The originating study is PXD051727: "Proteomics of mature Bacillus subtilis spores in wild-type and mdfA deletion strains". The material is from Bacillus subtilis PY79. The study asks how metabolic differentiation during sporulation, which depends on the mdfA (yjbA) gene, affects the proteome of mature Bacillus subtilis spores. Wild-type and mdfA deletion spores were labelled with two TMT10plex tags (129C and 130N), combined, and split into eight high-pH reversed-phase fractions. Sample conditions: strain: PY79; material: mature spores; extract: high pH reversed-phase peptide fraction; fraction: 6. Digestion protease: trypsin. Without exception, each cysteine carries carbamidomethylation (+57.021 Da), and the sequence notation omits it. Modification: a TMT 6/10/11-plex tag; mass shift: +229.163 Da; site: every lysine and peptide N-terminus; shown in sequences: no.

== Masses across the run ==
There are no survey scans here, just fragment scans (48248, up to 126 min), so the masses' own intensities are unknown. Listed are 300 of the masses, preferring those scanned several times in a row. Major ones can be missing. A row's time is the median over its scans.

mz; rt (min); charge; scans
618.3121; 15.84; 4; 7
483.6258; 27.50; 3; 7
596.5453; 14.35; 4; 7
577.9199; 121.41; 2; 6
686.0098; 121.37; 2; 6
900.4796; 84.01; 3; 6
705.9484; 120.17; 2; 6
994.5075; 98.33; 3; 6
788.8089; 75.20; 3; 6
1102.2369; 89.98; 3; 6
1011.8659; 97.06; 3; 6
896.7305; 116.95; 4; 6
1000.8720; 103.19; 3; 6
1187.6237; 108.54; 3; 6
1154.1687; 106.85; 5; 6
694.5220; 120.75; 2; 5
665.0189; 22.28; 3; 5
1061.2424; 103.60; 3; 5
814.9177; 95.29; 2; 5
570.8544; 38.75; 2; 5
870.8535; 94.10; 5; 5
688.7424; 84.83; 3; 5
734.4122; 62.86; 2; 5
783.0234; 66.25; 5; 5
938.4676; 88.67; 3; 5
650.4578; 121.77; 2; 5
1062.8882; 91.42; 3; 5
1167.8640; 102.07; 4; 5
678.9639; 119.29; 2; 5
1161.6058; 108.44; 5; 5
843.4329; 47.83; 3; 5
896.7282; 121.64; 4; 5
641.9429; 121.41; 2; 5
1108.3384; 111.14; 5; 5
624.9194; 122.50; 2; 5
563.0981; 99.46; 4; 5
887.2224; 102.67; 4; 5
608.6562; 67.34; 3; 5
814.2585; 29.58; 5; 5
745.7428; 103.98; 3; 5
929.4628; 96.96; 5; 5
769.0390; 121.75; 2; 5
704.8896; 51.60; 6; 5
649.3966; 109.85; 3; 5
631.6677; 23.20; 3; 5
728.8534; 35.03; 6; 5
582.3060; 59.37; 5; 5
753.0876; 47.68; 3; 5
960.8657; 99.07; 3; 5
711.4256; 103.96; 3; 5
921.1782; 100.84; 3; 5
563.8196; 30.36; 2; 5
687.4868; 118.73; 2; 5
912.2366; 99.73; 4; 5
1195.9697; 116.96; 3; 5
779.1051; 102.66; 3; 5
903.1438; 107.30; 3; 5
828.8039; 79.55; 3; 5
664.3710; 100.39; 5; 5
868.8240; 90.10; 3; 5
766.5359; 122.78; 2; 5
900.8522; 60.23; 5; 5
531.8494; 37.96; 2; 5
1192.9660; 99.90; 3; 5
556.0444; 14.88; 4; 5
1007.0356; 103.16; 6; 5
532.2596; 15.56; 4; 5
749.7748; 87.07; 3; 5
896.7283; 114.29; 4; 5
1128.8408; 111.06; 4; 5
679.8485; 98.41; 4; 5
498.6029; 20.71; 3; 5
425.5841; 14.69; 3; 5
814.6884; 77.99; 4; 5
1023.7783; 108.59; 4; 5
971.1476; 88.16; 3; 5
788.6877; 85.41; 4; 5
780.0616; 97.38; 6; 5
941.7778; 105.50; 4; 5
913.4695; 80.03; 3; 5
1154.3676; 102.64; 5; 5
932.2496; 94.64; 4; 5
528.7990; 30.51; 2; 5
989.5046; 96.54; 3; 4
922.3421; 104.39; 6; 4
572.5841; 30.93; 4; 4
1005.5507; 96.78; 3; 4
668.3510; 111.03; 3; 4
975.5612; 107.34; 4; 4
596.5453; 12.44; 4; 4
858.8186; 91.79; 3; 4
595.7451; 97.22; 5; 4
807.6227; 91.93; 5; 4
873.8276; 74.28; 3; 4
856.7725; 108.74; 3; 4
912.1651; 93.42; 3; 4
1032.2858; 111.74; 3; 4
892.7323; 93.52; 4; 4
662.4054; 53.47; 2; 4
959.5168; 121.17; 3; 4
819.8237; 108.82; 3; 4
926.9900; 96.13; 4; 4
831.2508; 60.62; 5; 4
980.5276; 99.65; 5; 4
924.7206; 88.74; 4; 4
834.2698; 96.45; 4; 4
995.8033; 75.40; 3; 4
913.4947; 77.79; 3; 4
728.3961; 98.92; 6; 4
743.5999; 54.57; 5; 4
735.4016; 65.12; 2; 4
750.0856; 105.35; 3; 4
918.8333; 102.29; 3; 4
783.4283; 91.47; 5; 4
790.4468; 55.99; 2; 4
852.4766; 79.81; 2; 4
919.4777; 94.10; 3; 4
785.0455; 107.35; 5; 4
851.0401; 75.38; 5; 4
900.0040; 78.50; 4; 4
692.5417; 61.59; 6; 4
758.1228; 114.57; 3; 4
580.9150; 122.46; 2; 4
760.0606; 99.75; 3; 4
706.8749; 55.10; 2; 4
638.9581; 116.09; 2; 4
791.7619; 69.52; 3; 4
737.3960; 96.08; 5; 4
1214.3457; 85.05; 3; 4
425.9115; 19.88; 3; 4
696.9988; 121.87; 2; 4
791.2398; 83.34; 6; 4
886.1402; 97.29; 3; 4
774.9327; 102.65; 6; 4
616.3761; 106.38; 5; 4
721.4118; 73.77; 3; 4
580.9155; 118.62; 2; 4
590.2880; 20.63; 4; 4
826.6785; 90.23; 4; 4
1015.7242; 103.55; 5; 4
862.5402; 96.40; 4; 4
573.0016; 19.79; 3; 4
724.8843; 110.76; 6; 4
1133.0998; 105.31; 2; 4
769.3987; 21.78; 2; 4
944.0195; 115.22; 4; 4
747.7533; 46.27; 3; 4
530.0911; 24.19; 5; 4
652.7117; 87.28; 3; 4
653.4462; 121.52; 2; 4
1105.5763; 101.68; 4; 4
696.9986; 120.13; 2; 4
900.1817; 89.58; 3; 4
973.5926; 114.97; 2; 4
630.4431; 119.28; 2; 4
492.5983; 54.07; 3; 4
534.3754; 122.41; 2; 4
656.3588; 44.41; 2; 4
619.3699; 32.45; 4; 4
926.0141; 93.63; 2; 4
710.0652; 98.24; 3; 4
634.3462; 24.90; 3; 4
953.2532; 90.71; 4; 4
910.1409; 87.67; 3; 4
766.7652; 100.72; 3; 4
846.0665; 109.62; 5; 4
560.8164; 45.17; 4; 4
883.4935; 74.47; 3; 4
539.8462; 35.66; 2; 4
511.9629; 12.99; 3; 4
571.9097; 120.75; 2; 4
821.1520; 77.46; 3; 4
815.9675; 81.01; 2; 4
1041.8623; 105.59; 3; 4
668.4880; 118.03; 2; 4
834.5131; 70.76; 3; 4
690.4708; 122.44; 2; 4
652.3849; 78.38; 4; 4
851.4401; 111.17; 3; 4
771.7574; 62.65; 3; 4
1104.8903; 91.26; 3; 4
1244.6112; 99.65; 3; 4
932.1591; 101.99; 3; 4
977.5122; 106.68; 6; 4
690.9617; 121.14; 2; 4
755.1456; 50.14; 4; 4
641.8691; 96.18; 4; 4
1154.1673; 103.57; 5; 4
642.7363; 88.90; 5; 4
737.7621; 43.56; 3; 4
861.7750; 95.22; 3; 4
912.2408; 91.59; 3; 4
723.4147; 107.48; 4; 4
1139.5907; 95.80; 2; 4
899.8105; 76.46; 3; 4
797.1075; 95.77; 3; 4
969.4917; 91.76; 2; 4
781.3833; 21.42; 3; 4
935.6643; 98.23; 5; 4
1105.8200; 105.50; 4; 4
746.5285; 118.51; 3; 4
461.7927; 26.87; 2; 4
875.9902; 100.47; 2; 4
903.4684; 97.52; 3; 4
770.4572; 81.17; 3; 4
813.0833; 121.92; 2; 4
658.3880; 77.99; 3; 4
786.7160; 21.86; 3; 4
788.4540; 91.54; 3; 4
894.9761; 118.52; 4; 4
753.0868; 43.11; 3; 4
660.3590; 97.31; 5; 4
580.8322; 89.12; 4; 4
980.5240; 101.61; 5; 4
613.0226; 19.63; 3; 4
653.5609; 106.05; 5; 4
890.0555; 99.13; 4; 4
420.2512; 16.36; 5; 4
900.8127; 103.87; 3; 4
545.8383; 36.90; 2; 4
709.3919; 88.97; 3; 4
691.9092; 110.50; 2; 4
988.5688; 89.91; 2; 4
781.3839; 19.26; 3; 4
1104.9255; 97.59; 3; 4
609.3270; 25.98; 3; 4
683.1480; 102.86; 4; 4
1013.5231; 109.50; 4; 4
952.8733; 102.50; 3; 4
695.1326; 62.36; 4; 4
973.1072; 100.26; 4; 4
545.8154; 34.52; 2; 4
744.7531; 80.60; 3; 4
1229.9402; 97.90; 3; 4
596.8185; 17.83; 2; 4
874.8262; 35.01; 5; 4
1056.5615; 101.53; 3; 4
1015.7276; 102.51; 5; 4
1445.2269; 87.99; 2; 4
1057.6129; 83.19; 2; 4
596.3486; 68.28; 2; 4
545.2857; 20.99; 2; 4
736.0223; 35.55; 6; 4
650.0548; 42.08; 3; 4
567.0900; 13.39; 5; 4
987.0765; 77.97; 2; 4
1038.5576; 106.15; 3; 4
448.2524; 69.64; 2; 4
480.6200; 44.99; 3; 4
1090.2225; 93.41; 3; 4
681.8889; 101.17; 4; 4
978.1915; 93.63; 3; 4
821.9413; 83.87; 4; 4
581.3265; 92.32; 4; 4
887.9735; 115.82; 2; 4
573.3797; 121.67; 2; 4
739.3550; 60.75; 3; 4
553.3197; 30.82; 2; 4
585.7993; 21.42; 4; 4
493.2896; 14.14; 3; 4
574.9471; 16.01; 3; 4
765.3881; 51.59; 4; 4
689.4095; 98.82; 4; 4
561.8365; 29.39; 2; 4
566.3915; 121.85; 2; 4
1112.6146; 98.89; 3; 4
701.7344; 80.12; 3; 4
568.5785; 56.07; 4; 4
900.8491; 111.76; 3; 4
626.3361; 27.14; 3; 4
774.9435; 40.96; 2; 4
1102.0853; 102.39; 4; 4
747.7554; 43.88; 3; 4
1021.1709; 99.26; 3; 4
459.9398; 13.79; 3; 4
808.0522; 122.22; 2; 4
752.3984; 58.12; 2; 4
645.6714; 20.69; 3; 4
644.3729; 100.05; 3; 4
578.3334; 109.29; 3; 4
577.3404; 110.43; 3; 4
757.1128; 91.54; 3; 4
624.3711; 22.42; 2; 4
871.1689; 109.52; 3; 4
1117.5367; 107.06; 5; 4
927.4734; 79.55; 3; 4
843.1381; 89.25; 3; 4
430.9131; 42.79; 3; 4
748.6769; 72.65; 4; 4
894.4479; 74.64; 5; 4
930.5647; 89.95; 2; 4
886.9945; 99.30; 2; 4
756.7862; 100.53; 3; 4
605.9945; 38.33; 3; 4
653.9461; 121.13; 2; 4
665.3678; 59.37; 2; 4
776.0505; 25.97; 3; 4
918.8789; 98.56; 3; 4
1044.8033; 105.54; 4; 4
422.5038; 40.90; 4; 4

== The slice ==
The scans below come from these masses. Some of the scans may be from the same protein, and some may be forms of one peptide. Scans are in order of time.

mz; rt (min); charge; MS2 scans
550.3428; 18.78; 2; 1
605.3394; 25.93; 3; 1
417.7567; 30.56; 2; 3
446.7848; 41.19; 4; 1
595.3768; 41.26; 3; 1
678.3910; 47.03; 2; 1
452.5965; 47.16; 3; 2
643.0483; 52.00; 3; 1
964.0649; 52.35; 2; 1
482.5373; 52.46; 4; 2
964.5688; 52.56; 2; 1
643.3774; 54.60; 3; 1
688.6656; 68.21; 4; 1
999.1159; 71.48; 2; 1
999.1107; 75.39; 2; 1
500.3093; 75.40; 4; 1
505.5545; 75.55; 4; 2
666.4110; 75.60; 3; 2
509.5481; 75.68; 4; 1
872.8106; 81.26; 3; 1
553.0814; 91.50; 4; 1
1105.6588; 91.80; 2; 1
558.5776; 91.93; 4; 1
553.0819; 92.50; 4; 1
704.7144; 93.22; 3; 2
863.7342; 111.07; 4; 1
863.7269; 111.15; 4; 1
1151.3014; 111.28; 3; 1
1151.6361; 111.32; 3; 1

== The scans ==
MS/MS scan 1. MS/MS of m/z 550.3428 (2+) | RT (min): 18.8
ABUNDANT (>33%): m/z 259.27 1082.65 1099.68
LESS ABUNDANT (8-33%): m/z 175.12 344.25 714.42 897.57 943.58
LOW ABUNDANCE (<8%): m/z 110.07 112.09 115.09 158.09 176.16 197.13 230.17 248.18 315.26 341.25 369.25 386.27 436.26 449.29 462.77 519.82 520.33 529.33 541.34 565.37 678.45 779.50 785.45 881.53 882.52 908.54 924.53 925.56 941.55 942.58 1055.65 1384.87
Ions assigned:
| m/z | ion |
|---|---|
| 175.12 | y1+ |
| 714.42 | y6+ |
| 386.27 | b1+ |
| 925.56 | b6+ |
| 158.09 | y1-NH3+ |
| 565.37 | b3-NH3+ |
| 678.45 | b4-NH3+ |
| 779.50 | b5-NH3+ |
| 908.54 | b6-NH3+ |
| 897.57 | a6+ |
| 541.34 | prec-H2O++ |
| 1099.68 | prec+ |
| 112.09 | Imm-R-NH3 |
| 230.17 | whole tag |
Proposed peptide: RPVITER
Estimated probability: 90%

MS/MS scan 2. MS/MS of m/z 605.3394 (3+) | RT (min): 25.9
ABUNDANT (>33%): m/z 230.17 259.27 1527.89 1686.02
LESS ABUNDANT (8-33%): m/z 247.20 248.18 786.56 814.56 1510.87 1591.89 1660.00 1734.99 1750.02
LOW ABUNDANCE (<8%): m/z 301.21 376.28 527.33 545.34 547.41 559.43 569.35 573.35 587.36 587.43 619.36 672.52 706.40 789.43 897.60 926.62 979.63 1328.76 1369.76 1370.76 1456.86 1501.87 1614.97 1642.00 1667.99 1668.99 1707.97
Ions assigned:
| m/z | ion |
|---|---|
| 376.28 | y1+ |
| 619.36 | y3+ |
| 706.40 | y4+ |
| 587.43 | b1+ |
| 814.56 | b3+ |
| 789.43 | y5-CH4SO+ |
| 897.60 | b4-CH4SO+ |
| 559.43 | a1+ |
| 672.52 | a2+ |
| 786.56 | a3+ |
| 230.17 | whole tag |
Proposed peptide: KLNM[+15.9949]M[+15.9949]SENK
Estimated probability: 90%

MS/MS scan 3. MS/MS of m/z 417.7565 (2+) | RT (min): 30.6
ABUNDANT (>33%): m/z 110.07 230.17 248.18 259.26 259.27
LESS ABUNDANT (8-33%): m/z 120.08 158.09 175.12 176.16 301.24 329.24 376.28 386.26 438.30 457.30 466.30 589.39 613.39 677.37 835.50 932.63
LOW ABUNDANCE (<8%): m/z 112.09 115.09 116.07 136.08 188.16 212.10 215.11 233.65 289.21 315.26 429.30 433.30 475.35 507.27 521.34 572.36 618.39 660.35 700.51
Ions assigned: none
Proposed peptide: not identified

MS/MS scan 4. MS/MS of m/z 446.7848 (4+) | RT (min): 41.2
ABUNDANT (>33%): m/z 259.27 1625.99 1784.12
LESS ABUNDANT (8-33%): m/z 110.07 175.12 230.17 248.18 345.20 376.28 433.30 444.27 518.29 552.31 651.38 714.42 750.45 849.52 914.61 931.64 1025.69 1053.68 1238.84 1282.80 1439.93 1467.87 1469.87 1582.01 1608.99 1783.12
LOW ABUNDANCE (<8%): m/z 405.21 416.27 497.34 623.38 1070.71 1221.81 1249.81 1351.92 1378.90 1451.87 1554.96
Compared with scan 1, this peptide measures about 684.44 Da heavier. The peaks in common include that scan's y1+ and y6+. Moved by the same mass: that scan's b1+ to 1070.71 (b5+ here).
Ions assigned:
| m/z | ion |
|---|---|
| 175.12 | y1+ |
| 405.21 | y3+ |
| 518.29 | y4+ |
| 714.42 | y6+ |
| 1439.93 | y10+ |
| 345.20 | b1+ |
| 444.27 | b2+ |
| 914.61 | b4+ |
| 1070.71 | b5+ |
| 1053.68 | b5-NH3+ |
| 1249.81 | b7-NH3+ |
| 416.27 | a2+ |
| 1784.12 | prec+ |
| 230.17 | whole tag |
Proposed peptide: DVLKRPVITER
Estimated probability: 99%

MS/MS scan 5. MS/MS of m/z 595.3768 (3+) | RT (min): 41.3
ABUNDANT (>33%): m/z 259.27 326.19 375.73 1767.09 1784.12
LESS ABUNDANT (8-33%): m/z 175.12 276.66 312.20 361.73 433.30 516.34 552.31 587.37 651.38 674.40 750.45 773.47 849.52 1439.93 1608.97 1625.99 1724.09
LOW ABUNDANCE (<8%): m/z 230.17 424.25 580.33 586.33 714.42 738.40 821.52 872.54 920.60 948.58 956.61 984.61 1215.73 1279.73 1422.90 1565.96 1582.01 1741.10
The same neutral mass as scan 4, at another charge and at about the same time. The peaks in common include scan 4's y1+, y6+ and y10+.
Ions assigned:
| m/z | ion |
|---|---|
| 175.12 | y1+ |
| 714.42 | y6+ |
| 1439.93 | y10+ |
| 1422.90 | y10-NH3+ |
| 1784.12 | prec+ |
| 230.17 | whole tag |
Proposed peptide: DVLKRPVITER
Estimated probability: 90%
Probably co-isolated: GHQVVVVVSAM[+15.9949]GK [z=3] - b2+ 424.25, y2+ 433.30, b3+ 552.31, y3+ 580.33, b4+ 651.38, y5+ 738.40, b5+ 750.45, b6+ 849.52, b7+ 948.58

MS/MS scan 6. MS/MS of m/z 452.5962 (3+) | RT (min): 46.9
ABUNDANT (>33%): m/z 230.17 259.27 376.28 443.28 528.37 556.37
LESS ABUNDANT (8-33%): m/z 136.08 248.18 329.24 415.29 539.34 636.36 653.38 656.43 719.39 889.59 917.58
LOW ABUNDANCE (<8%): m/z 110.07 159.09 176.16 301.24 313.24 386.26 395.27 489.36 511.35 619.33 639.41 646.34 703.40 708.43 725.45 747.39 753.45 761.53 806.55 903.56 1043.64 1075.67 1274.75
Ions assigned:
| m/z | ion |
|---|---|
| 376.28 | y1+ |
| 539.34 | y2+ |
| 653.38 | y3+ |
| 329.24 | b1+ |
| 443.28 | b2+ |
| 556.37 | b3+ |
| 703.40 | b4+ |
| 636.36 | y3-NH3+ |
| 639.41 | b4-CH4SO+ |
| 753.45 | b5-CH4SO+ |
| 301.24 | a1+ |
| 415.29 | a2+ |
| 528.37 | a3+ |
| 136.08 | Imm-Y |
| 230.17 | whole tag |
Proposed peptide: VNIM[+15.9949]NYK
Estimated probability: 99%

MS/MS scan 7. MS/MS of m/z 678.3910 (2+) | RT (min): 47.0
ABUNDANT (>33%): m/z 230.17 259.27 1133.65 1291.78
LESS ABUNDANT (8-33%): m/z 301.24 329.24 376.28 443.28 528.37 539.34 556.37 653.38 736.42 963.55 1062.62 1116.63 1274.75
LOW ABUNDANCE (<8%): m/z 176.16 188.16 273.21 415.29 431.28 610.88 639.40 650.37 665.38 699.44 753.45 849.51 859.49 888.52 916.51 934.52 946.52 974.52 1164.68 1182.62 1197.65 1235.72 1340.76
The same neutral mass as scan 6, at another charge and at about the same time. Recurring here: that scan's b1+, b2+, b3+, y1+, y2+ and y3+.
Ions assigned:
| m/z | ion |
|---|---|
| 376.28 | y1+ |
| 539.34 | y2+ |
| 653.38 | y3+ |
| 329.24 | b1+ |
| 443.28 | b2+ |
| 556.37 | b3+ |
| 736.42 | y4-CH4SO+ |
| 849.51 | y5-CH4SO+ |
| 963.55 | y6-CH4SO+ |
| 639.40 | b4-CH4SO+ |
| 753.45 | b5-CH4SO+ |
| 916.51 | b6-CH4SO+ |
| 301.24 | a1+ |
| 415.29 | a2+ |
| 528.37 | a3+ |
| 230.17 | whole tag |
Proposed peptide: VNIM[+15.9949]NYK
Estimated probability: 99%

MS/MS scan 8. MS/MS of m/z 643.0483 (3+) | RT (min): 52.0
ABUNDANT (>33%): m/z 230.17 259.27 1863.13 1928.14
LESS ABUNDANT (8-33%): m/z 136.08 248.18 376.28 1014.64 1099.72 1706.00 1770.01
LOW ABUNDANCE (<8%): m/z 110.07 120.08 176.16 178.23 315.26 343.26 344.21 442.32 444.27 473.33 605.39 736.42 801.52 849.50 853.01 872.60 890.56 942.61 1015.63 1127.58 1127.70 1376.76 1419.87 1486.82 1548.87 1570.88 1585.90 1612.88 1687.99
Ions assigned:
| m/z | ion |
|---|---|
| 376.28 | y1+ |
| 444.27 | b2+ |
| 801.52 | b3+ |
| 1014.64 | b5+ |
| 736.42 | y4-CH4SO+ |
| 849.50 | y5-CH4SO+ |
| 1419.87 | y8-CH4SO+ |
| 136.08 | Imm-Y |
| 230.17 | whole tag |
Proposed peptide: VDKVNIM[+15.9949]NYK
Estimated probability: 90%

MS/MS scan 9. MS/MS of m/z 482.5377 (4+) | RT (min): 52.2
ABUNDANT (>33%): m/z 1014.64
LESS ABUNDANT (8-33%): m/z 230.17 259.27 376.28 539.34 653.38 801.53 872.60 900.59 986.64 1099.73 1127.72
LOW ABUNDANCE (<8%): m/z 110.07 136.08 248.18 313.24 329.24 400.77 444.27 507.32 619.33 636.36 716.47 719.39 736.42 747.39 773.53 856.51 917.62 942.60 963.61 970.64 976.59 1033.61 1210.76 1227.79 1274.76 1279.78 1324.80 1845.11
The same neutral mass as scan 8, at another charge and at about the same time. The peaks in common include scan 8's b2+, b3+, b5+ and y1+.
Ions assigned:
| m/z | ion |
|---|---|
| 376.28 | y1+ |
| 539.34 | y2+ |
| 653.38 | y3+ |
| 329.24 | b1+ |
| 444.27 | b2+ |
| 801.53 | b3+ |
| 900.59 | b4+ |
| 1014.64 | b5+ |
| 1127.72 | b6+ |
| 1274.76 | b7+ |
| 636.36 | y3-NH3+ |
| 736.42 | y4-CH4SO+ |
| 1210.76 | b7-CH4SO+ |
| 1324.80 | b8-CH4SO+ |
| 773.53 | a3+ |
| 872.60 | a4+ |
| 986.64 | a5+ |
| 1099.73 | a6+ |
| 136.08 | Imm-Y |
| 230.17 | whole tag |
Proposed peptide: VDKVNIM[+15.9949]NYK
Estimated probability: 99%

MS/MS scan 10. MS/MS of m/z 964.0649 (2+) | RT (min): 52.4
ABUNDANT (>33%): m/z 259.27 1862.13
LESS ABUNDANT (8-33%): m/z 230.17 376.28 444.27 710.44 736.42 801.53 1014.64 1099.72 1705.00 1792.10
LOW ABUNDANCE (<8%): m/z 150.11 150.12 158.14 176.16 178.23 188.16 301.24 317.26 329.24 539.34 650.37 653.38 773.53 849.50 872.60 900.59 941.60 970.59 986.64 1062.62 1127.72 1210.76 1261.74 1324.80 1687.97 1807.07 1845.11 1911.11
The same neutral mass as scan 9, at another charge and at about the same time. Recurring here: that scan's b2+, b3+, b4+, b5+, b6+, y1+, y2+ and y3+.
Ions assigned:
| m/z | ion |
|---|---|
| 376.28 | y1+ |
| 539.34 | y2+ |
| 653.38 | y3+ |
| 329.24 | b1+ |
| 444.27 | b2+ |
| 801.53 | b3+ |
| 900.59 | b4+ |
| 1014.64 | b5+ |
| 1127.72 | b6+ |
| 736.42 | y4-CH4SO+ |
| 849.50 | y5-CH4SO+ |
| 1062.62 | y7-CH4SO+ |
| 1210.76 | b7-CH4SO+ |
| 1324.80 | b8-CH4SO+ |
| 301.24 | a1+ |
| 773.53 | a3+ |
| 872.60 | a4+ |
| 986.64 | a5+ |
| 1099.72 | a6+ |
| 230.17 | whole tag |
Proposed peptide: VDKVNIM[+15.9949]NYK
Estimated probability: 99%

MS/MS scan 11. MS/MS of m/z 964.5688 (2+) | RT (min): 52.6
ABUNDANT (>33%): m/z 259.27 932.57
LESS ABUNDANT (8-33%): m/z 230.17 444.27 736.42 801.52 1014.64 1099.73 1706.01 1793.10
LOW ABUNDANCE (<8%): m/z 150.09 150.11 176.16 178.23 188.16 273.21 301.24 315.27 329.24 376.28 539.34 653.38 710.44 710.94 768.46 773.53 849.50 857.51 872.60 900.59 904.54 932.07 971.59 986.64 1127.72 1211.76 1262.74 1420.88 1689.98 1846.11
Ions assigned:
| m/z | ion |
|---|---|
| 376.28 | y1+ |
| 539.34 | y2+ |
| 653.38 | y3+ |
| 329.24 | b1+ |
| 444.27 | b2+ |
| 801.52 | b3+ |
| 900.59 | b4+ |
| 1014.64 | b5+ |
| 1127.72 | b6+ |
| 736.42 | y4-CH4SO+ |
| 849.50 | y5-CH4SO+ |
| 301.24 | a1+ |
| 773.53 | a3+ |
| 872.60 | a4+ |
| 986.64 | a5+ |
| 1099.73 | a6+ |
| 932.07 | prec-CH4SO++ |
| 230.17 | whole tag |
| 932.57 | prec-CH4SO++ isotope |
Proposed peptide: VDKVNIM[+15.9949]NYK isolated at M+1
Estimated probability: 99%

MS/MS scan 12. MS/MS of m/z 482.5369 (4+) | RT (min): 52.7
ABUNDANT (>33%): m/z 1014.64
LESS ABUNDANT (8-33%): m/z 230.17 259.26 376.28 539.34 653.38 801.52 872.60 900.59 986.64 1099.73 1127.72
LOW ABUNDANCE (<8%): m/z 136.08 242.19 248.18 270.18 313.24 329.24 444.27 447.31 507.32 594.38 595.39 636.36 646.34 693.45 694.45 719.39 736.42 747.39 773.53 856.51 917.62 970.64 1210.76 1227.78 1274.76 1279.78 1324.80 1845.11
The same precursor as scan 9. Shared peaks include scan 9's b3+, b4+, b5+, b6+, b7+, y1+, y2+ and y3+.
Ions assigned:
| m/z | ion |
|---|---|
| 376.28 | y1+ |
| 539.34 | y2+ |
| 653.38 | y3+ |
| 329.24 | b1+ |
| 444.27 | b2+ |
| 801.52 | b3+ |
| 900.59 | b4+ |
| 1014.64 | b5+ |
| 1127.72 | b6+ |
| 1274.76 | b7+ |
| 636.36 | y3-NH3+ |
| 736.42 | y4-CH4SO+ |
| 1210.76 | b7-CH4SO+ |
| 1324.80 | b8-CH4SO+ |
| 773.53 | a3+ |
| 872.60 | a4+ |
| 986.64 | a5+ |
| 1099.73 | a6+ |
| 136.08 | Imm-Y |
| 230.17 | whole tag |
Proposed peptide: VDKVNIM[+15.9949]NYK
Estimated probability: 99%

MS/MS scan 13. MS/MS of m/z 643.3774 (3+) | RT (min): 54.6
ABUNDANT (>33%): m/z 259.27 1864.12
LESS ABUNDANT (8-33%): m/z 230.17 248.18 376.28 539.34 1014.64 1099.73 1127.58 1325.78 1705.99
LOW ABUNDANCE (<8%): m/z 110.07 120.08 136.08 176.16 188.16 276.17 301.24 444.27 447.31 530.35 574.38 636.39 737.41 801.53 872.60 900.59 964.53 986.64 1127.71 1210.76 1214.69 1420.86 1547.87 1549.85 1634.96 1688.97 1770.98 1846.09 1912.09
Relative to scan 8, the neutral mass is about 0.99 Da heavier. Shared peaks include scan 8's b2+, b3+, b5+ and y1+.
Ions assigned:
| m/z | ion |
|---|---|
| 376.28 | y1+ |
| 539.34 | y2+ |
| 444.27 | b2+ |
| 801.53 | b3+ |
| 900.59 | b4+ |
| 1014.64 | b5+ |
| 737.41 | y4-CH4SO+ |
| 964.53 | y6-CH4SO+ |
| 1420.86 | y8-CH4SO+ |
| 1210.76 | b7-CH4SO+ |
| 1325.78 | b8-CH4SO+ |
| 301.24 | a1+ |
| 872.60 | a4+ |
| 986.64 | a5+ |
| 136.08 | Imm-Y |
| 230.17 | whole tag |
Proposed peptide: VDKVNIM[+15.9949]N[+0.9840]YK
Estimated probability: 65%
Other possibilities: VDKVNIM[+15.9949]NYK isolated at M+1, 25%
The extra dalton could be deamidation or an isotope peak.

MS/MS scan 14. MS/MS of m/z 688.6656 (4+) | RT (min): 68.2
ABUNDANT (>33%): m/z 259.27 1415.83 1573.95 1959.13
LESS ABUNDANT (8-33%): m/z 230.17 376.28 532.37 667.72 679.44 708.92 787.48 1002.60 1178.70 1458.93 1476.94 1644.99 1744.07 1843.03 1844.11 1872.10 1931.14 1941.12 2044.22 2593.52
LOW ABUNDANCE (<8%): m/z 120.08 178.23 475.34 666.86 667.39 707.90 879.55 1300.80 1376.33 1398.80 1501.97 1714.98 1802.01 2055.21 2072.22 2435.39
Ions assigned:
| m/z | ion |
|---|---|
| 376.28 | y1+ |
| 475.34 | y2+ |
| 532.37 | y3+ |
| 679.44 | y4+ |
| 879.55 | y6+ |
| 1178.70 | y9+ |
| 1002.60 | b5+ |
| 1458.93 | b7+ |
| 1573.95 | b8+ |
| 787.48 | b8++ |
| 1644.99 | b9+ |
| 1744.07 | b10+ |
| 2055.21 | b13-H2O+ |
| 1376.33 | prec++ |
| 120.08 | Imm-F |
| 230.17 | whole tag |
Proposed peptide: ANKTEVKDAVESIFGVK
Estimated probability: 99%

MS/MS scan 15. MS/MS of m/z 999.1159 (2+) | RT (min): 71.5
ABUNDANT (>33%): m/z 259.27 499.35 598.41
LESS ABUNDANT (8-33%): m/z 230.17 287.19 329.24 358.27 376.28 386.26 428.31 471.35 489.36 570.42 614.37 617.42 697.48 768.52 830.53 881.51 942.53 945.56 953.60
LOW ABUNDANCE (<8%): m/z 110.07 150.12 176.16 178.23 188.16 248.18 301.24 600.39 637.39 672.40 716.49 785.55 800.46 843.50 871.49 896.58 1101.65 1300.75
Ions assigned:
| m/z | ion |
|---|---|
| 376.28 | y1+ |
| 489.36 | y2+ |
| 617.42 | y3+ |
| 716.49 | y4+ |
| 830.53 | y5+ |
| 945.56 | y6+ |
| 1101.65 | y8+ |
| 1300.75 | y10+ |
| 287.19 | b1+ |
| 386.26 | b2+ |
| 499.35 | b3+ |
| 598.41 | b4+ |
| 697.48 | b5+ |
| 768.52 | b6+ |
| 896.58 | b7+ |
| 953.60 | b8+ |
| 600.39 | y3-NH3+ |
| 358.27 | a2+ |
| 471.35 | a3+ |
| 570.42 | a4+ |
| 230.17 | whole tag |
Proposed peptide: GVLVVAQGVDNVQIK
Estimated probability: 99%

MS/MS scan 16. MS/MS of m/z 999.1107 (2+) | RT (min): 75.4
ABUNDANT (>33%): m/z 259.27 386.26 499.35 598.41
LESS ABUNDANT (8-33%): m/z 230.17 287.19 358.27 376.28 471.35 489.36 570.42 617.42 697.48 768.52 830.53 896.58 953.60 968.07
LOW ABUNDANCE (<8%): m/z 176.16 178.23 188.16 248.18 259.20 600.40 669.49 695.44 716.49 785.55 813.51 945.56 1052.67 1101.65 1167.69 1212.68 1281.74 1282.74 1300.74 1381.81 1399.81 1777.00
The same precursor as scan 15, but 4 min later. Shared peaks include scan 15's y1+, y2+, y3+, y4+, y5+, y6+, y8+ and y10+.
Ions assigned:
| m/z | ion |
|---|---|
| 376.28 | y1+ |
| 489.36 | y2+ |
| 617.42 | y3+ |
| 716.49 | y4+ |
| 830.53 | y5+ |
| 945.56 | y6+ |
| 1101.65 | y8+ |
| 1300.74 | y10+ |
| 1399.81 | y11+ |
| 287.19 | b1+ |
| 386.26 | b2+ |
| 499.35 | b3+ |
| 598.41 | b4+ |
| 697.48 | b5+ |
| 768.52 | b6+ |
| 896.58 | b7+ |
| 953.60 | b8+ |
| 1052.67 | b9+ |
| 1167.69 | b10+ |
| 1281.74 | b11+ |
| 600.40 | y3-NH3+ |
| 813.51 | y5-NH3+ |
| 1212.68 | y9-NH3+ |
| 1282.74 | y10-H2O+ |
| 1381.81 | y11-H2O+ |
| 259.20 | a1+ |
| 358.27 | a2+ |
| 471.35 | a3+ |
| 570.42 | a4+ |
| 669.49 | a5+ |
| 230.17 | whole tag |
Proposed peptide: GVLVVAQGVDNVQIK
Estimated probability: 99%

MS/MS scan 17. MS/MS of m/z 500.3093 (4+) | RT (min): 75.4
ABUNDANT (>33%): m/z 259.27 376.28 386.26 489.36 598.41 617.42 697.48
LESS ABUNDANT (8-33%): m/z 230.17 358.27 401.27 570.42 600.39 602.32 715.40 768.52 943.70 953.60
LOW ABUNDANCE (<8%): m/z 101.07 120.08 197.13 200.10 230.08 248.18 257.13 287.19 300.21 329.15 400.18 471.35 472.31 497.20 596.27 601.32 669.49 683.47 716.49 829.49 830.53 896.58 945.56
Ions assigned:
| m/z | ion |
|---|---|
| 376.28 | y1+ |
| 489.36 | y2+ |
| 617.42 | y3+ |
| 716.49 | y4+ |
| 830.53 | y5+ |
| 945.56 | y6+ |
| 287.19 | b1+ |
| 386.26 | b2+ |
| 598.41 | b4+ |
| 697.48 | b5+ |
| 768.52 | b6+ |
| 896.58 | b7+ |
| 953.60 | b8+ |
| 600.39 | y3-NH3+ |
| 358.27 | a2+ |
| 471.35 | a3+ |
| 570.42 | a4+ |
| 669.49 | a5+ |
| 200.10 | internal AQ |
| 230.08 | internal DN |
| 257.13 | internal AQG |
| 329.15 | internal VDN |
| 400.18 | internal QGVD |
| 101.07 | Imm-Q |
| 230.17 | whole tag |
Proposed peptide: GVLVVAQGVDNVQIK isolated at M+1
Estimated probability: 99%

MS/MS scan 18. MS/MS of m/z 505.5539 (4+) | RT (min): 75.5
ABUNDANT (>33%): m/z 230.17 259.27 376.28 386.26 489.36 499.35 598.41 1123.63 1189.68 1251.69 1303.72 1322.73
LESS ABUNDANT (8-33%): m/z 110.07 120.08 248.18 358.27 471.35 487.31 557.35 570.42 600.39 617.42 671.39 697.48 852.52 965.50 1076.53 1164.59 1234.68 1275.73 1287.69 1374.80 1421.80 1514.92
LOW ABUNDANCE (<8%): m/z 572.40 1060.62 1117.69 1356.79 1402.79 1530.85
Against scan 15, the neutral mass is about 21.97 Da heavier. Shared peaks include that scan's b2+, b3+, b4+, b5+, y1+, y2+ and y3+. Shifted by that mass: that scan's y8+ to 1123.63, y10+ to 1322.73.
Ions assigned:
| m/z | ion |
|---|---|
| 376.28 | y1+ |
| 489.36 | y2+ |
| 617.42 | y3+ |
| 1123.63 | y8+ |
| 1251.69 | y9+ |
| 1322.73 | y10+ |
| 1421.80 | y11+ |
| 386.26 | b2+ |
| 499.35 | b3+ |
| 598.41 | b4+ |
| 697.48 | b5+ |
| 1189.68 | b10+ |
| 1303.72 | b11+ |
| 1402.79 | b12+ |
| 1530.85 | b13+ |
| 600.39 | y3-NH3+ |
| 358.27 | a2+ |
| 471.35 | a3+ |
| 570.42 | a4+ |
| 1275.73 | a11+ |
| 1374.80 | a12+ |
| 230.17 | whole tag |
Proposed peptide: GVLVVAQGVDNVQIK and a sodium ion in place of a proton (+21.982 Da), position not fixed by the fragments
Estimated probability: 90%

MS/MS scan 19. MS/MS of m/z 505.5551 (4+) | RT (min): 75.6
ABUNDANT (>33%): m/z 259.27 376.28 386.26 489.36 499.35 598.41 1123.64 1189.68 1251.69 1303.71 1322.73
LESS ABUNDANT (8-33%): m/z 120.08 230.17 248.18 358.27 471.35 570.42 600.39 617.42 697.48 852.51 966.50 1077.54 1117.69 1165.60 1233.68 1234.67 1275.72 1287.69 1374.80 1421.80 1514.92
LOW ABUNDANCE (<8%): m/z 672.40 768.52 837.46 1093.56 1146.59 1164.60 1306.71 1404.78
The same precursor as scan 18 and at about the same time. The peaks in common include that scan's b11+, y1+, y2+, y3+, y8+, y9+, y10+ and y11+.
Ions assigned:
| m/z | ion |
|---|---|
| 376.28 | y1+ |
| 489.36 | y2+ |
| 617.42 | y3+ |
| 1123.64 | y8+ |
| 1251.69 | y9+ |
| 1322.73 | y10+ |
| 1421.80 | y11+ |
| 386.26 | b2+ |
| 499.35 | b3+ |
| 598.41 | b4+ |
| 697.48 | b5+ |
| 768.52 | b6+ |
| 1189.68 | b10+ |
| 1303.71 | b11+ |
| 600.39 | y3-NH3+ |
| 1233.68 | y9-H2O+ |
| 1234.67 | y9-NH3+ |
| 1404.78 | y11-NH3+ |
| 358.27 | a2+ |
| 471.35 | a3+ |
| 570.42 | a4+ |
| 1275.72 | a11+ |
| 230.17 | whole tag |
Proposed peptide: GVLVVAQGVDNVQIK with a sodium ion in place of a proton (+21.982 Da); the site is not settled
Estimated probability: 90%

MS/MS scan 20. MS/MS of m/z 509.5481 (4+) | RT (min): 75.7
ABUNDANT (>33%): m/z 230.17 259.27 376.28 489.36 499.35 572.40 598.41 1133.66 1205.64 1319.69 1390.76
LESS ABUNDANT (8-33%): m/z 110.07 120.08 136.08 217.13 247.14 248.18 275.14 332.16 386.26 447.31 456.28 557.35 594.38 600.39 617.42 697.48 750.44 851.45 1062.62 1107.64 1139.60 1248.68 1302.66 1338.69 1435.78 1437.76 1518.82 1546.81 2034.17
Compared with scan 15, this peptide measures about 37.95 Da heavier. The peaks in common include scan 15's b2+, b3+, b4+, b5+, y1+, y2+ and y3+. Moved by the same mass: scan 15's y8+ to 1139.60, y10+ to 1338.69.
Ions assigned:
| m/z | ion |
|---|---|
| 376.28 | y1+ |
| 489.36 | y2+ |
| 617.42 | y3+ |
| 1139.60 | y8+ |
| 1338.69 | y10+ |
| 1437.76 | y11+ |
| 386.26 | b2+ |
| 499.35 | b3+ |
| 598.41 | b4+ |
| 697.48 | b5+ |
| 1205.64 | b10+ |
| 1319.69 | b11+ |
| 1546.81 | b13+ |
| 600.39 | y3-NH3+ |
| 1518.82 | y12-H2O+ |
| 1302.66 | b11-NH3+ |
| 230.17 | whole tag |
Proposed peptide: GVLVVAQGVDNVQIK plus a potassium ion in place of a proton (+37.956 Da), site not determined
Estimated probability: 90%

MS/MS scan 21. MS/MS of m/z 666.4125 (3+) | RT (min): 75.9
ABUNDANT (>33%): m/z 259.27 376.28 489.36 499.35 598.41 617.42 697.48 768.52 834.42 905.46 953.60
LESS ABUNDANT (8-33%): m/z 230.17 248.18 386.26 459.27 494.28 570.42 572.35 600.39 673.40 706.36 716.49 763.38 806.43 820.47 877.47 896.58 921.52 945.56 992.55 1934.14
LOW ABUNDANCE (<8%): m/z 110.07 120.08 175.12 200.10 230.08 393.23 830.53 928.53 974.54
Same neutral mass as scan 15, in a different charge state, but 4 min later. The peaks in common include that scan's b7+, b8+, y1+, y2+, y3+, y4+, y5+ and y6+.
Ions assigned:
| m/z | ion |
|---|---|
| 376.28 | y1+ |
| 489.36 | y2+ |
| 617.42 | y3+ |
| 716.49 | y4+ |
| 830.53 | y5+ |
| 945.56 | y6+ |
| 386.26 | b2+ |
| 499.35 | b3+ |
| 598.41 | b4+ |
| 697.48 | b5+ |
| 768.52 | b6+ |
| 896.58 | b7+ |
| 953.60 | b8+ |
| 600.39 | y3-NH3+ |
| 928.53 | y6-NH3+ |
| 570.42 | a4+ |
| 200.10 | internal AQ |
| 230.08 | internal DN |
| 230.17 | whole tag |
Proposed peptide: GVLVVAQGVDNVQIK
Estimated probability: 99%

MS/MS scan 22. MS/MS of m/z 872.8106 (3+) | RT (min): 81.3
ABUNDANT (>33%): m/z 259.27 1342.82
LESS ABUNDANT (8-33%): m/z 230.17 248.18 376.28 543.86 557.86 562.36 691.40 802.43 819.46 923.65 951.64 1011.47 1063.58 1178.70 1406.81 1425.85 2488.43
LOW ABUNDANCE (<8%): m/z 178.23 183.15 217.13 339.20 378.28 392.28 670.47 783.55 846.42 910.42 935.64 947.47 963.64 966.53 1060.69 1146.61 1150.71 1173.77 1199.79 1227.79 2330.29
Ions assigned:
| m/z | ion |
|---|---|
| 376.28 | y1+ |
| 562.36 | y2+ |
| 691.40 | y3+ |
| 819.46 | y4+ |
| 966.53 | y5+ |
| 1063.58 | y6+ |
| 1178.70 | b6+ |
| 1406.81 | b8+ |
| 802.43 | y4-NH3+ |
| 1146.61 | y7-CH4SO+ |
| 670.47 | b2-CH4SO+ |
| 783.55 | b3-CH4SO+ |
| 951.64 | b5-CH4SO+ |
| 1227.79 | b7-CH4SO+ |
| 1342.82 | b8-CH4SO+ |
| 1150.71 | a6+ |
| 230.17 | whole tag |
Proposed peptide: M[+15.9949]KLPAYIDM[+15.9949]PFQEWK
Estimated probability: 99%

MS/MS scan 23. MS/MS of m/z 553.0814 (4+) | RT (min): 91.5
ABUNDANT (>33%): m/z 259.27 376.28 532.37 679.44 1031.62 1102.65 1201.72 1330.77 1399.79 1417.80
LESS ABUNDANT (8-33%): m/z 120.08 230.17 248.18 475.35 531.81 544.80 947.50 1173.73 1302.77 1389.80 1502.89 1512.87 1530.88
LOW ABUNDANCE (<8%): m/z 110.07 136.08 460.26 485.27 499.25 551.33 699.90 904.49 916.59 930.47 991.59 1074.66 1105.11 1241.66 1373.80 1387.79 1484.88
Compared with scan 14, the neutral mass is about 542.34 Da lighter. The peaks in common include scan 14's y1+, y2+, y3+ and y4+. Moved by the same mass: scan 14's b5+ to 460.26 (b2+ here), b7+ to 916.59 (b4+ here), b8+ to 1031.62 (b5+ here), b9+ to 1102.65 (b6+ here), b10+ to 1201.72 (b7+ here).
Ions assigned:
| m/z | ion |
|---|---|
| 376.28 | y1+ |
| 475.35 | y2+ |
| 532.37 | y3+ |
| 679.44 | y4+ |
| 460.26 | b2+ |
| 916.59 | b4+ |
| 1031.62 | b5+ |
| 1102.65 | b6+ |
| 1201.72 | b7+ |
| 1330.77 | b8+ |
| 1417.80 | b9+ |
| 1530.88 | b10+ |
| 1399.79 | b9-H2O+ |
| 1512.87 | b10-H2O+ |
| 1074.66 | a6+ |
| 1173.73 | a7+ |
| 1302.77 | a8+ |
| 1389.80 | a9+ |
| 1502.89 | a10+ |
| 120.08 | Imm-F |
| 230.17 | whole tag |
Proposed peptide: TEVKDAVESIFGVK
Estimated probability: 99%

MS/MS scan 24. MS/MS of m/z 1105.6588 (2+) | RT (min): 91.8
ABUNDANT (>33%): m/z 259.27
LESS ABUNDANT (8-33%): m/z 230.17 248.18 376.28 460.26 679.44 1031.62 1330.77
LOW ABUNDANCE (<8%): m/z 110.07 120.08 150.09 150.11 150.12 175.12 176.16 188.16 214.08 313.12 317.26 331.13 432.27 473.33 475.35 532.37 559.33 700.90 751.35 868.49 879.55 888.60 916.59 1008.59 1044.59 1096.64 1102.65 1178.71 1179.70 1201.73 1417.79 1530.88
Ions assigned:
| m/z | ion |
|---|---|
| 376.28 | y1+ |
| 475.35 | y2+ |
| 532.37 | y3+ |
| 679.44 | y4+ |
| 879.55 | y6+ |
| 1008.59 | y7+ |
| 1178.71 | y9+ |
| 460.26 | b2+ |
| 559.33 | b3+ |
| 916.59 | b4+ |
| 1031.62 | b5+ |
| 1102.65 | b6+ |
| 1201.73 | b7+ |
| 1330.77 | b8+ |
| 1417.79 | b9+ |
| 1530.88 | b10+ |
| 432.27 | a2+ |
| 888.60 | a4+ |
| 1096.64 | prec-NH3++ |
| 120.08 | Imm-F |
| 230.17 | whole tag |
Proposed peptide: TEVKDAVESIFGVK isolated at M+1
Estimated probability: 99%

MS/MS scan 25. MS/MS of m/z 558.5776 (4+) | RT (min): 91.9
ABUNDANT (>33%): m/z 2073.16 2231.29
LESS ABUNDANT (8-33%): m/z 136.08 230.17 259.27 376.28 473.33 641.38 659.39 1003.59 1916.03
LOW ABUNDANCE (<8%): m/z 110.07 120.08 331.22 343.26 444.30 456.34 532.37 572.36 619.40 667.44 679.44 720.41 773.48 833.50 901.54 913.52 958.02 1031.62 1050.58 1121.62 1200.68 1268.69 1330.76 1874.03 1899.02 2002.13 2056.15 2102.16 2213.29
Ions assigned: none
Proposed peptide: unassigned

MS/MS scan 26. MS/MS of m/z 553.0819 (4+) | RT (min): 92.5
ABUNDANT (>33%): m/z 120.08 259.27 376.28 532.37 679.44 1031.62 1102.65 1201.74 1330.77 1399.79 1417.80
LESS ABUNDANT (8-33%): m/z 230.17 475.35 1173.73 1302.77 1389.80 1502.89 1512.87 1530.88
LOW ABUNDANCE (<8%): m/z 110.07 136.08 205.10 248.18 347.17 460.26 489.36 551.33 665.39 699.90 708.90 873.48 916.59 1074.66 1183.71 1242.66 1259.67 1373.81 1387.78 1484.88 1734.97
The same precursor as scan 23. Shared peaks include that scan's b6+, b8+, b9+, b10+, y1+, y2+, y3+ and y4+.
Ions assigned:
| m/z | ion |
|---|---|
| 376.28 | y1+ |
| 475.35 | y2+ |
| 532.37 | y3+ |
| 679.44 | y4+ |
| 460.26 | b2+ |
| 916.59 | b4+ |
| 1031.62 | b5+ |
| 1102.65 | b6+ |
| 1330.77 | b8+ |
| 1417.80 | b9+ |
| 1530.88 | b10+ |
| 1734.97 | b12+ |
| 1183.71 | b7-H2O+ |
| 1399.79 | b9-H2O+ |
| 1512.87 | b10-H2O+ |
| 1074.66 | a6+ |
| 1302.77 | a8+ |
| 1389.80 | a9+ |
| 1502.89 | a10+ |
| 205.10 | internal FG |
| 120.08 | Imm-F |
| 230.17 | whole tag |
Proposed peptide: TEVKDAVESIFGVK
Estimated probability: 99%

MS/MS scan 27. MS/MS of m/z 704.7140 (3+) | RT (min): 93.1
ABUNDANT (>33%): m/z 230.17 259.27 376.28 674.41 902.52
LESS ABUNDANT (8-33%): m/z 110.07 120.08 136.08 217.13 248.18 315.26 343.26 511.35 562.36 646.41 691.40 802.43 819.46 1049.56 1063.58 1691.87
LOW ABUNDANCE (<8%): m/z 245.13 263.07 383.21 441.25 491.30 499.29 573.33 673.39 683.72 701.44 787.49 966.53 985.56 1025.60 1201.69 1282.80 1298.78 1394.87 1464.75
Compared with scan 22, the neutral mass is about 504.29 Da lighter. Recurring here: that scan's y1+, y2+, y3+, y4+, y5+ and y6+. Moved by the same mass: scan 22's b6+ to 674.41 (b4+ here), b8+ to 902.52 (b6+ here).
Ions assigned:
| m/z | ion |
|---|---|
| 376.28 | y1+ |
| 562.36 | y2+ |
| 691.40 | y3+ |
| 819.46 | y4+ |
| 966.53 | y5+ |
| 1063.58 | y6+ |
| 343.26 | b1+ |
| 511.35 | b3+ |
| 674.41 | b4+ |
| 787.49 | b5+ |
| 902.52 | b6+ |
| 1049.56 | b7+ |
| 673.39 | y3-H2O+ |
| 802.43 | y4-NH3+ |
| 985.56 | b7-CH4SO+ |
| 315.26 | a1+ |
| 646.41 | a4+ |
| 217.13 | internal PF-CO |
| 245.13 | internal PF |
| 263.07 | internal DM[+15.9949] |
| 120.08 | Imm-F |
| 136.08 | Imm-Y |
| 230.17 | whole tag |
Proposed peptide: LPAYIDM[+15.9949]PFQEWK
Estimated probability: 99%

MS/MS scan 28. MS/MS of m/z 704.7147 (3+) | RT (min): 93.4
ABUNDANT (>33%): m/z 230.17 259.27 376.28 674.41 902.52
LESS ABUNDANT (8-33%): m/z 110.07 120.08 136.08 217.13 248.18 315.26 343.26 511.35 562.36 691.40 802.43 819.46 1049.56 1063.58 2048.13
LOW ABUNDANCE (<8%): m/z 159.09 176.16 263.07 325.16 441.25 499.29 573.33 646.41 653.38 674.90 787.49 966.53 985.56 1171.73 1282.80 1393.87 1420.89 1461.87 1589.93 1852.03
The same precursor as scan 27 and at about the same time. Shared peaks include that scan's b6+, b7+, y1+, y2+, y3+, y4+, y5+ and y6+.
Ions assigned:
| m/z | ion |
|---|---|
| 376.28 | y1+ |
| 562.36 | y2+ |
| 691.40 | y3+ |
| 819.46 | y4+ |
| 966.53 | y5+ |
| 1063.58 | y6+ |
| 343.26 | b1+ |
| 511.35 | b3+ |
| 674.41 | b4+ |
| 787.49 | b5+ |
| 902.52 | b6+ |
| 1049.56 | b7+ |
| 802.43 | y4-NH3+ |
| 985.56 | b7-CH4SO+ |
| 315.26 | a1+ |
| 646.41 | a4+ |
| 263.07 | internal DM[+15.9949] |
| 120.08 | Imm-F |
| 136.08 | Imm-Y |
| 159.09 | Imm-W |
| 230.17 | whole tag |
Proposed peptide: LPAYIDM[+15.9949]PFQEWK
Estimated probability: 99%

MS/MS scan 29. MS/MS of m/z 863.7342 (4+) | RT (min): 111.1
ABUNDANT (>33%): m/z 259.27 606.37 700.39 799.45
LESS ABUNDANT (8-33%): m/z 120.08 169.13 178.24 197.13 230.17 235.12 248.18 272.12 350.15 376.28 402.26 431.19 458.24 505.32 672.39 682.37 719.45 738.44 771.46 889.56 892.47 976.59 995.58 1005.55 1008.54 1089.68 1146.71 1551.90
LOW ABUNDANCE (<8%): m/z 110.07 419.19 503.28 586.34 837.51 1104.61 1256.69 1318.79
Ions assigned:
| m/z | ion |
|---|---|
| 376.28 | y1+ |
| 505.32 | y2+ |
| 606.37 | y3+ |
| 719.45 | y4+ |
| 889.56 | y6+ |
| 976.59 | y7+ |
| 1089.68 | y8+ |
| 1551.90 | y12+ |
| 402.26 | b2+ |
| 586.34 | b4+ |
| 700.39 | b5+ |
| 799.45 | b6+ |
| 995.58 | b8+ |
| 1256.69 | b10+ |
| 682.37 | b5-H2O+ |
| 672.39 | a5+ |
| 771.46 | a6+ |
| 169.13 | internal VP-CO |
| 197.13 | internal VP |
| 235.12 | internal PH |
| 350.15 | internal PHD |
| 431.19 | internal PAFD |
| 458.24 | internal PVFN |
| 110.07 | Imm-H |
| 120.08 | Imm-F |
| 230.17 | whole tag |
Proposed peptide: TAPSNVPVFNPAFDITPHDLISGIITEK
Estimated probability: 90%

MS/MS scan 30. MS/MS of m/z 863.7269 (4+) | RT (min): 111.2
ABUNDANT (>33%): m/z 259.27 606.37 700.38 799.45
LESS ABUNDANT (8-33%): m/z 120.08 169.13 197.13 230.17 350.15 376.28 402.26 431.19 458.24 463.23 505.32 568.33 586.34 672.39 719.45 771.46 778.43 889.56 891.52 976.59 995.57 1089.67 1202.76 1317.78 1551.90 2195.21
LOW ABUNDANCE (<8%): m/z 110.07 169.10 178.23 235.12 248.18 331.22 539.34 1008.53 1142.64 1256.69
Same precursor as scan 29 and at about the same time. Shared peaks include that scan's y1+, y2+, y3+, y4+, y6+, y7+, y8+ and y12+.
Ions assigned:
| m/z | ion |
|---|---|
| 376.28 | y1+ |
| 505.32 | y2+ |
| 606.37 | y3+ |
| 719.45 | y4+ |
| 889.56 | y6+ |
| 976.59 | y7+ |
| 1089.67 | y8+ |
| 1202.76 | y9+ |
| 1317.78 | y10+ |
| 1551.90 | y12+ |
| 331.22 | b1+ |
| 402.26 | b2+ |
| 586.34 | b4+ |
| 700.38 | b5+ |
| 799.45 | b6+ |
| 995.57 | b8+ |
| 1142.64 | b9+ |
| 1256.69 | b10+ |
| 568.33 | b4-H2O+ |
| 672.39 | a5+ |
| 771.46 | a6+ |
| 169.10 | internal AP |
| 169.13 | internal VP-CO |
| 197.13 | internal VP |
| 235.12 | internal PH |
| 350.15 | internal PHD |
| 431.19 | internal PAFD |
| 458.24 | internal PVFN |
| 463.23 | internal PHDL |
| 110.07 | Imm-H |
| 120.08 | Imm-F |
| 230.17 | whole tag |
Proposed peptide: TAPSNVPVFNPAFDITPHDLISGIITEK
Estimated probability: 99%

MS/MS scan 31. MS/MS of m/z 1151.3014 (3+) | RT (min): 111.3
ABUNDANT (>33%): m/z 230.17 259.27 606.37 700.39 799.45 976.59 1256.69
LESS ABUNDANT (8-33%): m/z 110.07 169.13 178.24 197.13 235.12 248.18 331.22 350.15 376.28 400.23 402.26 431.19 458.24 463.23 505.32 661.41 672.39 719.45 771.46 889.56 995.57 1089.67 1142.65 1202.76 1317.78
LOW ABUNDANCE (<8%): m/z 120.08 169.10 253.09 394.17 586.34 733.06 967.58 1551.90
The same neutral mass as scan 30, at another charge and at about the same time. The peaks in common include that scan's y3+, y4+, y6+, y7+, y8+, y9+, y10+ and y12+.
Ions assigned:
| m/z | ion |
|---|---|
| 376.28 | y1+ |
| 505.32 | y2+ |
| 606.37 | y3+ |
| 719.45 | y4+ |
| 889.56 | y6+ |
| 976.59 | y7+ |
| 1089.67 | y8+ |
| 1202.76 | y9+ |
| 1317.78 | y10+ |
| 1551.90 | y12+ |
| 331.22 | b1+ |
| 402.26 | b2+ |
| 586.34 | b4+ |
| 700.39 | b5+ |
| 799.45 | b6+ |
| 995.57 | b8+ |
| 1142.65 | b9+ |
| 1256.69 | b10+ |
| 672.39 | a5+ |
| 771.46 | a6+ |
| 967.58 | a8+ |
| 169.10 | internal AP |
| 169.13 | internal VP-CO |
| 197.13 | internal VP |
| 235.12 | internal PH |
| 253.09 | internal HD |
| 350.15 | internal PHD |
| 431.19 | internal PAFD |
| 458.24 | internal PVFN |
| 463.23 | internal PHDL |
| 110.07 | Imm-H |
| 120.08 | Imm-F |
| 230.17 | whole tag |
Proposed peptide: TAPSNVPVFNPAFDITPHDLISGIITEK
Estimated probability: 99%

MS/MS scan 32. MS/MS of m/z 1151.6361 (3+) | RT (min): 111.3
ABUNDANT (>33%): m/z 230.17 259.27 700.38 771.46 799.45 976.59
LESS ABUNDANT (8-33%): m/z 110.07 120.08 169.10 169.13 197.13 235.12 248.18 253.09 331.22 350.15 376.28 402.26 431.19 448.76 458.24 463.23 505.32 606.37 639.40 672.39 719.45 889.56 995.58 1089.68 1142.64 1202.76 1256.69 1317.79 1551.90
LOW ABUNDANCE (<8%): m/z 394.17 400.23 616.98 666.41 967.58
Ions assigned:
| m/z | ion |
|---|---|
| 376.28 | y1+ |
| 505.32 | y2+ |
| 606.37 | y3+ |
| 719.45 | y4+ |
| 889.56 | y6+ |
| 976.59 | y7+ |
| 1089.68 | y8+ |
| 1202.76 | y9+ |
| 1317.79 | y10+ |
| 1551.90 | y12+ |
| 331.22 | b1+ |
| 402.26 | b2+ |
| 700.38 | b5+ |
| 799.45 | b6+ |
| 995.58 | b8+ |
| 1142.64 | b9+ |
| 1256.69 | b10+ |
| 672.39 | a5+ |
| 771.46 | a6+ |
| 967.58 | a8+ |
| 169.10 | internal AP |
| 169.13 | internal VP-CO |
| 197.13 | internal VP |
| 235.12 | internal PH |
| 253.09 | internal HD |
| 350.15 | internal PHD |
| 431.19 | internal PAFD |
| 458.24 | internal PVFN |
| 463.23 | internal PHDL |
| 110.07 | Imm-H |
| 120.08 | Imm-F |
| 230.17 | whole tag |
Proposed peptide: TAPSNVPVFNPAFDITPHDLISGIITEK isolated at M+1
Estimated probability: 99%

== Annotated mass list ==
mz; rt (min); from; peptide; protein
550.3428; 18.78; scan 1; RPVITER; rplW
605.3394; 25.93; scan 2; KLNM[+15.9949]M[+15.9949]SENK; ysmA
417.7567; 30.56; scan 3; unknown; -
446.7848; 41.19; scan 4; DVLKRPVITER; rplW
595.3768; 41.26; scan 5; DVLKRPVITER; rplW
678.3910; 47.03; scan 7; VNIM[+15.9949]NYK; rplW
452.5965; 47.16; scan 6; VNIM[+15.9949]NYK; rplW
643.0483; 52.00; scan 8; VDKVNIM[+15.9949]NYK; rplW
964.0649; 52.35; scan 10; VDKVNIM[+15.9949]NYK; rplW
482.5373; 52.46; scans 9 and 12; VDKVNIM[+15.9949]NYK; rplW
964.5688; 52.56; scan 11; VDKVNIM[+15.9949]NYK isolated at M+1; rplW
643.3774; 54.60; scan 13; VDKVNIM[+15.9949]N[+0.9840]YK (uncertain); rplW
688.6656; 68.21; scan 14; ANKTEVKDAVESIFGVK; rplW
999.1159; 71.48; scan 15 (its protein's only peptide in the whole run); GVLVVAQGVDNVQIK; spoIIIAG (rests on one peptide)
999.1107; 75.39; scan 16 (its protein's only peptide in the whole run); GVLVVAQGVDNVQIK; spoIIIAG (rests on one peptide)
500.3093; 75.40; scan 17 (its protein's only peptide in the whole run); GVLVVAQGVDNVQIK isolated at M+1; spoIIIAG (rests on one peptide)
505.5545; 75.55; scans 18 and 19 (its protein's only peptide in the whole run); GVLVVAQGVDNVQIK with a sodium ion in place of a proton (+21.982 Da); the site is not settled; spoIIIAG (rests on one peptide)
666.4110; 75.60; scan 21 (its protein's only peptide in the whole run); GVLVVAQGVDNVQIK; spoIIIAG (rests on one peptide)
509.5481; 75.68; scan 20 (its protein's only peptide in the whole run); GVLVVAQGVDNVQIK + a potassium ion in place of a proton (+37.956 Da) (site open); spoIIIAG (rests on one peptide)
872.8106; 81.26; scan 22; M[+15.9949]KLPAYIDM[+15.9949]PFQEWK; ysmA
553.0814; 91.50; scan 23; TEVKDAVESIFGVK; rplW
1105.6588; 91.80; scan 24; TEVKDAVESIFGVK isolated at M+1; rplW
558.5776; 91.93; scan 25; unknown; -
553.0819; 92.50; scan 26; TEVKDAVESIFGVK; rplW
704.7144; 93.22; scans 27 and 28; LPAYIDM[+15.9949]PFQEWK; ysmA
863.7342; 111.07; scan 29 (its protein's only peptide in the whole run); TAPSNVPVFNPAFDITPHDLISGIITEK; mtnA (rests on one peptide)
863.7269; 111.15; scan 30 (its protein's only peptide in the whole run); TAPSNVPVFNPAFDITPHDLISGIITEK; mtnA (rests on one peptide)
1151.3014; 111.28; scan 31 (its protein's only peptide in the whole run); TAPSNVPVFNPAFDITPHDLISGIITEK; mtnA (rests on one peptide)
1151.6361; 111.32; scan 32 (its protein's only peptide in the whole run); TAPSNVPVFNPAFDITPHDLISGIITEK isolated at M+1; mtnA (rests on one peptide)

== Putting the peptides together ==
- Scans 1, 4, 5, 6, 7, 8, 9, 10, 11, 12, 13, 14, 23, 24 and 26: 6 peptides of Large ribosomal subunit protein uL23 (rplW, P42924). These scans cover residues 6-16 and 34-60 of its 95 residues.
- Scans 2, 22, 27 and 28: 3 peptides of Uncharacterized protein YsmA (ysmA, P11469). These scans cover residues 1-15 and 56-64 of its 147 residues.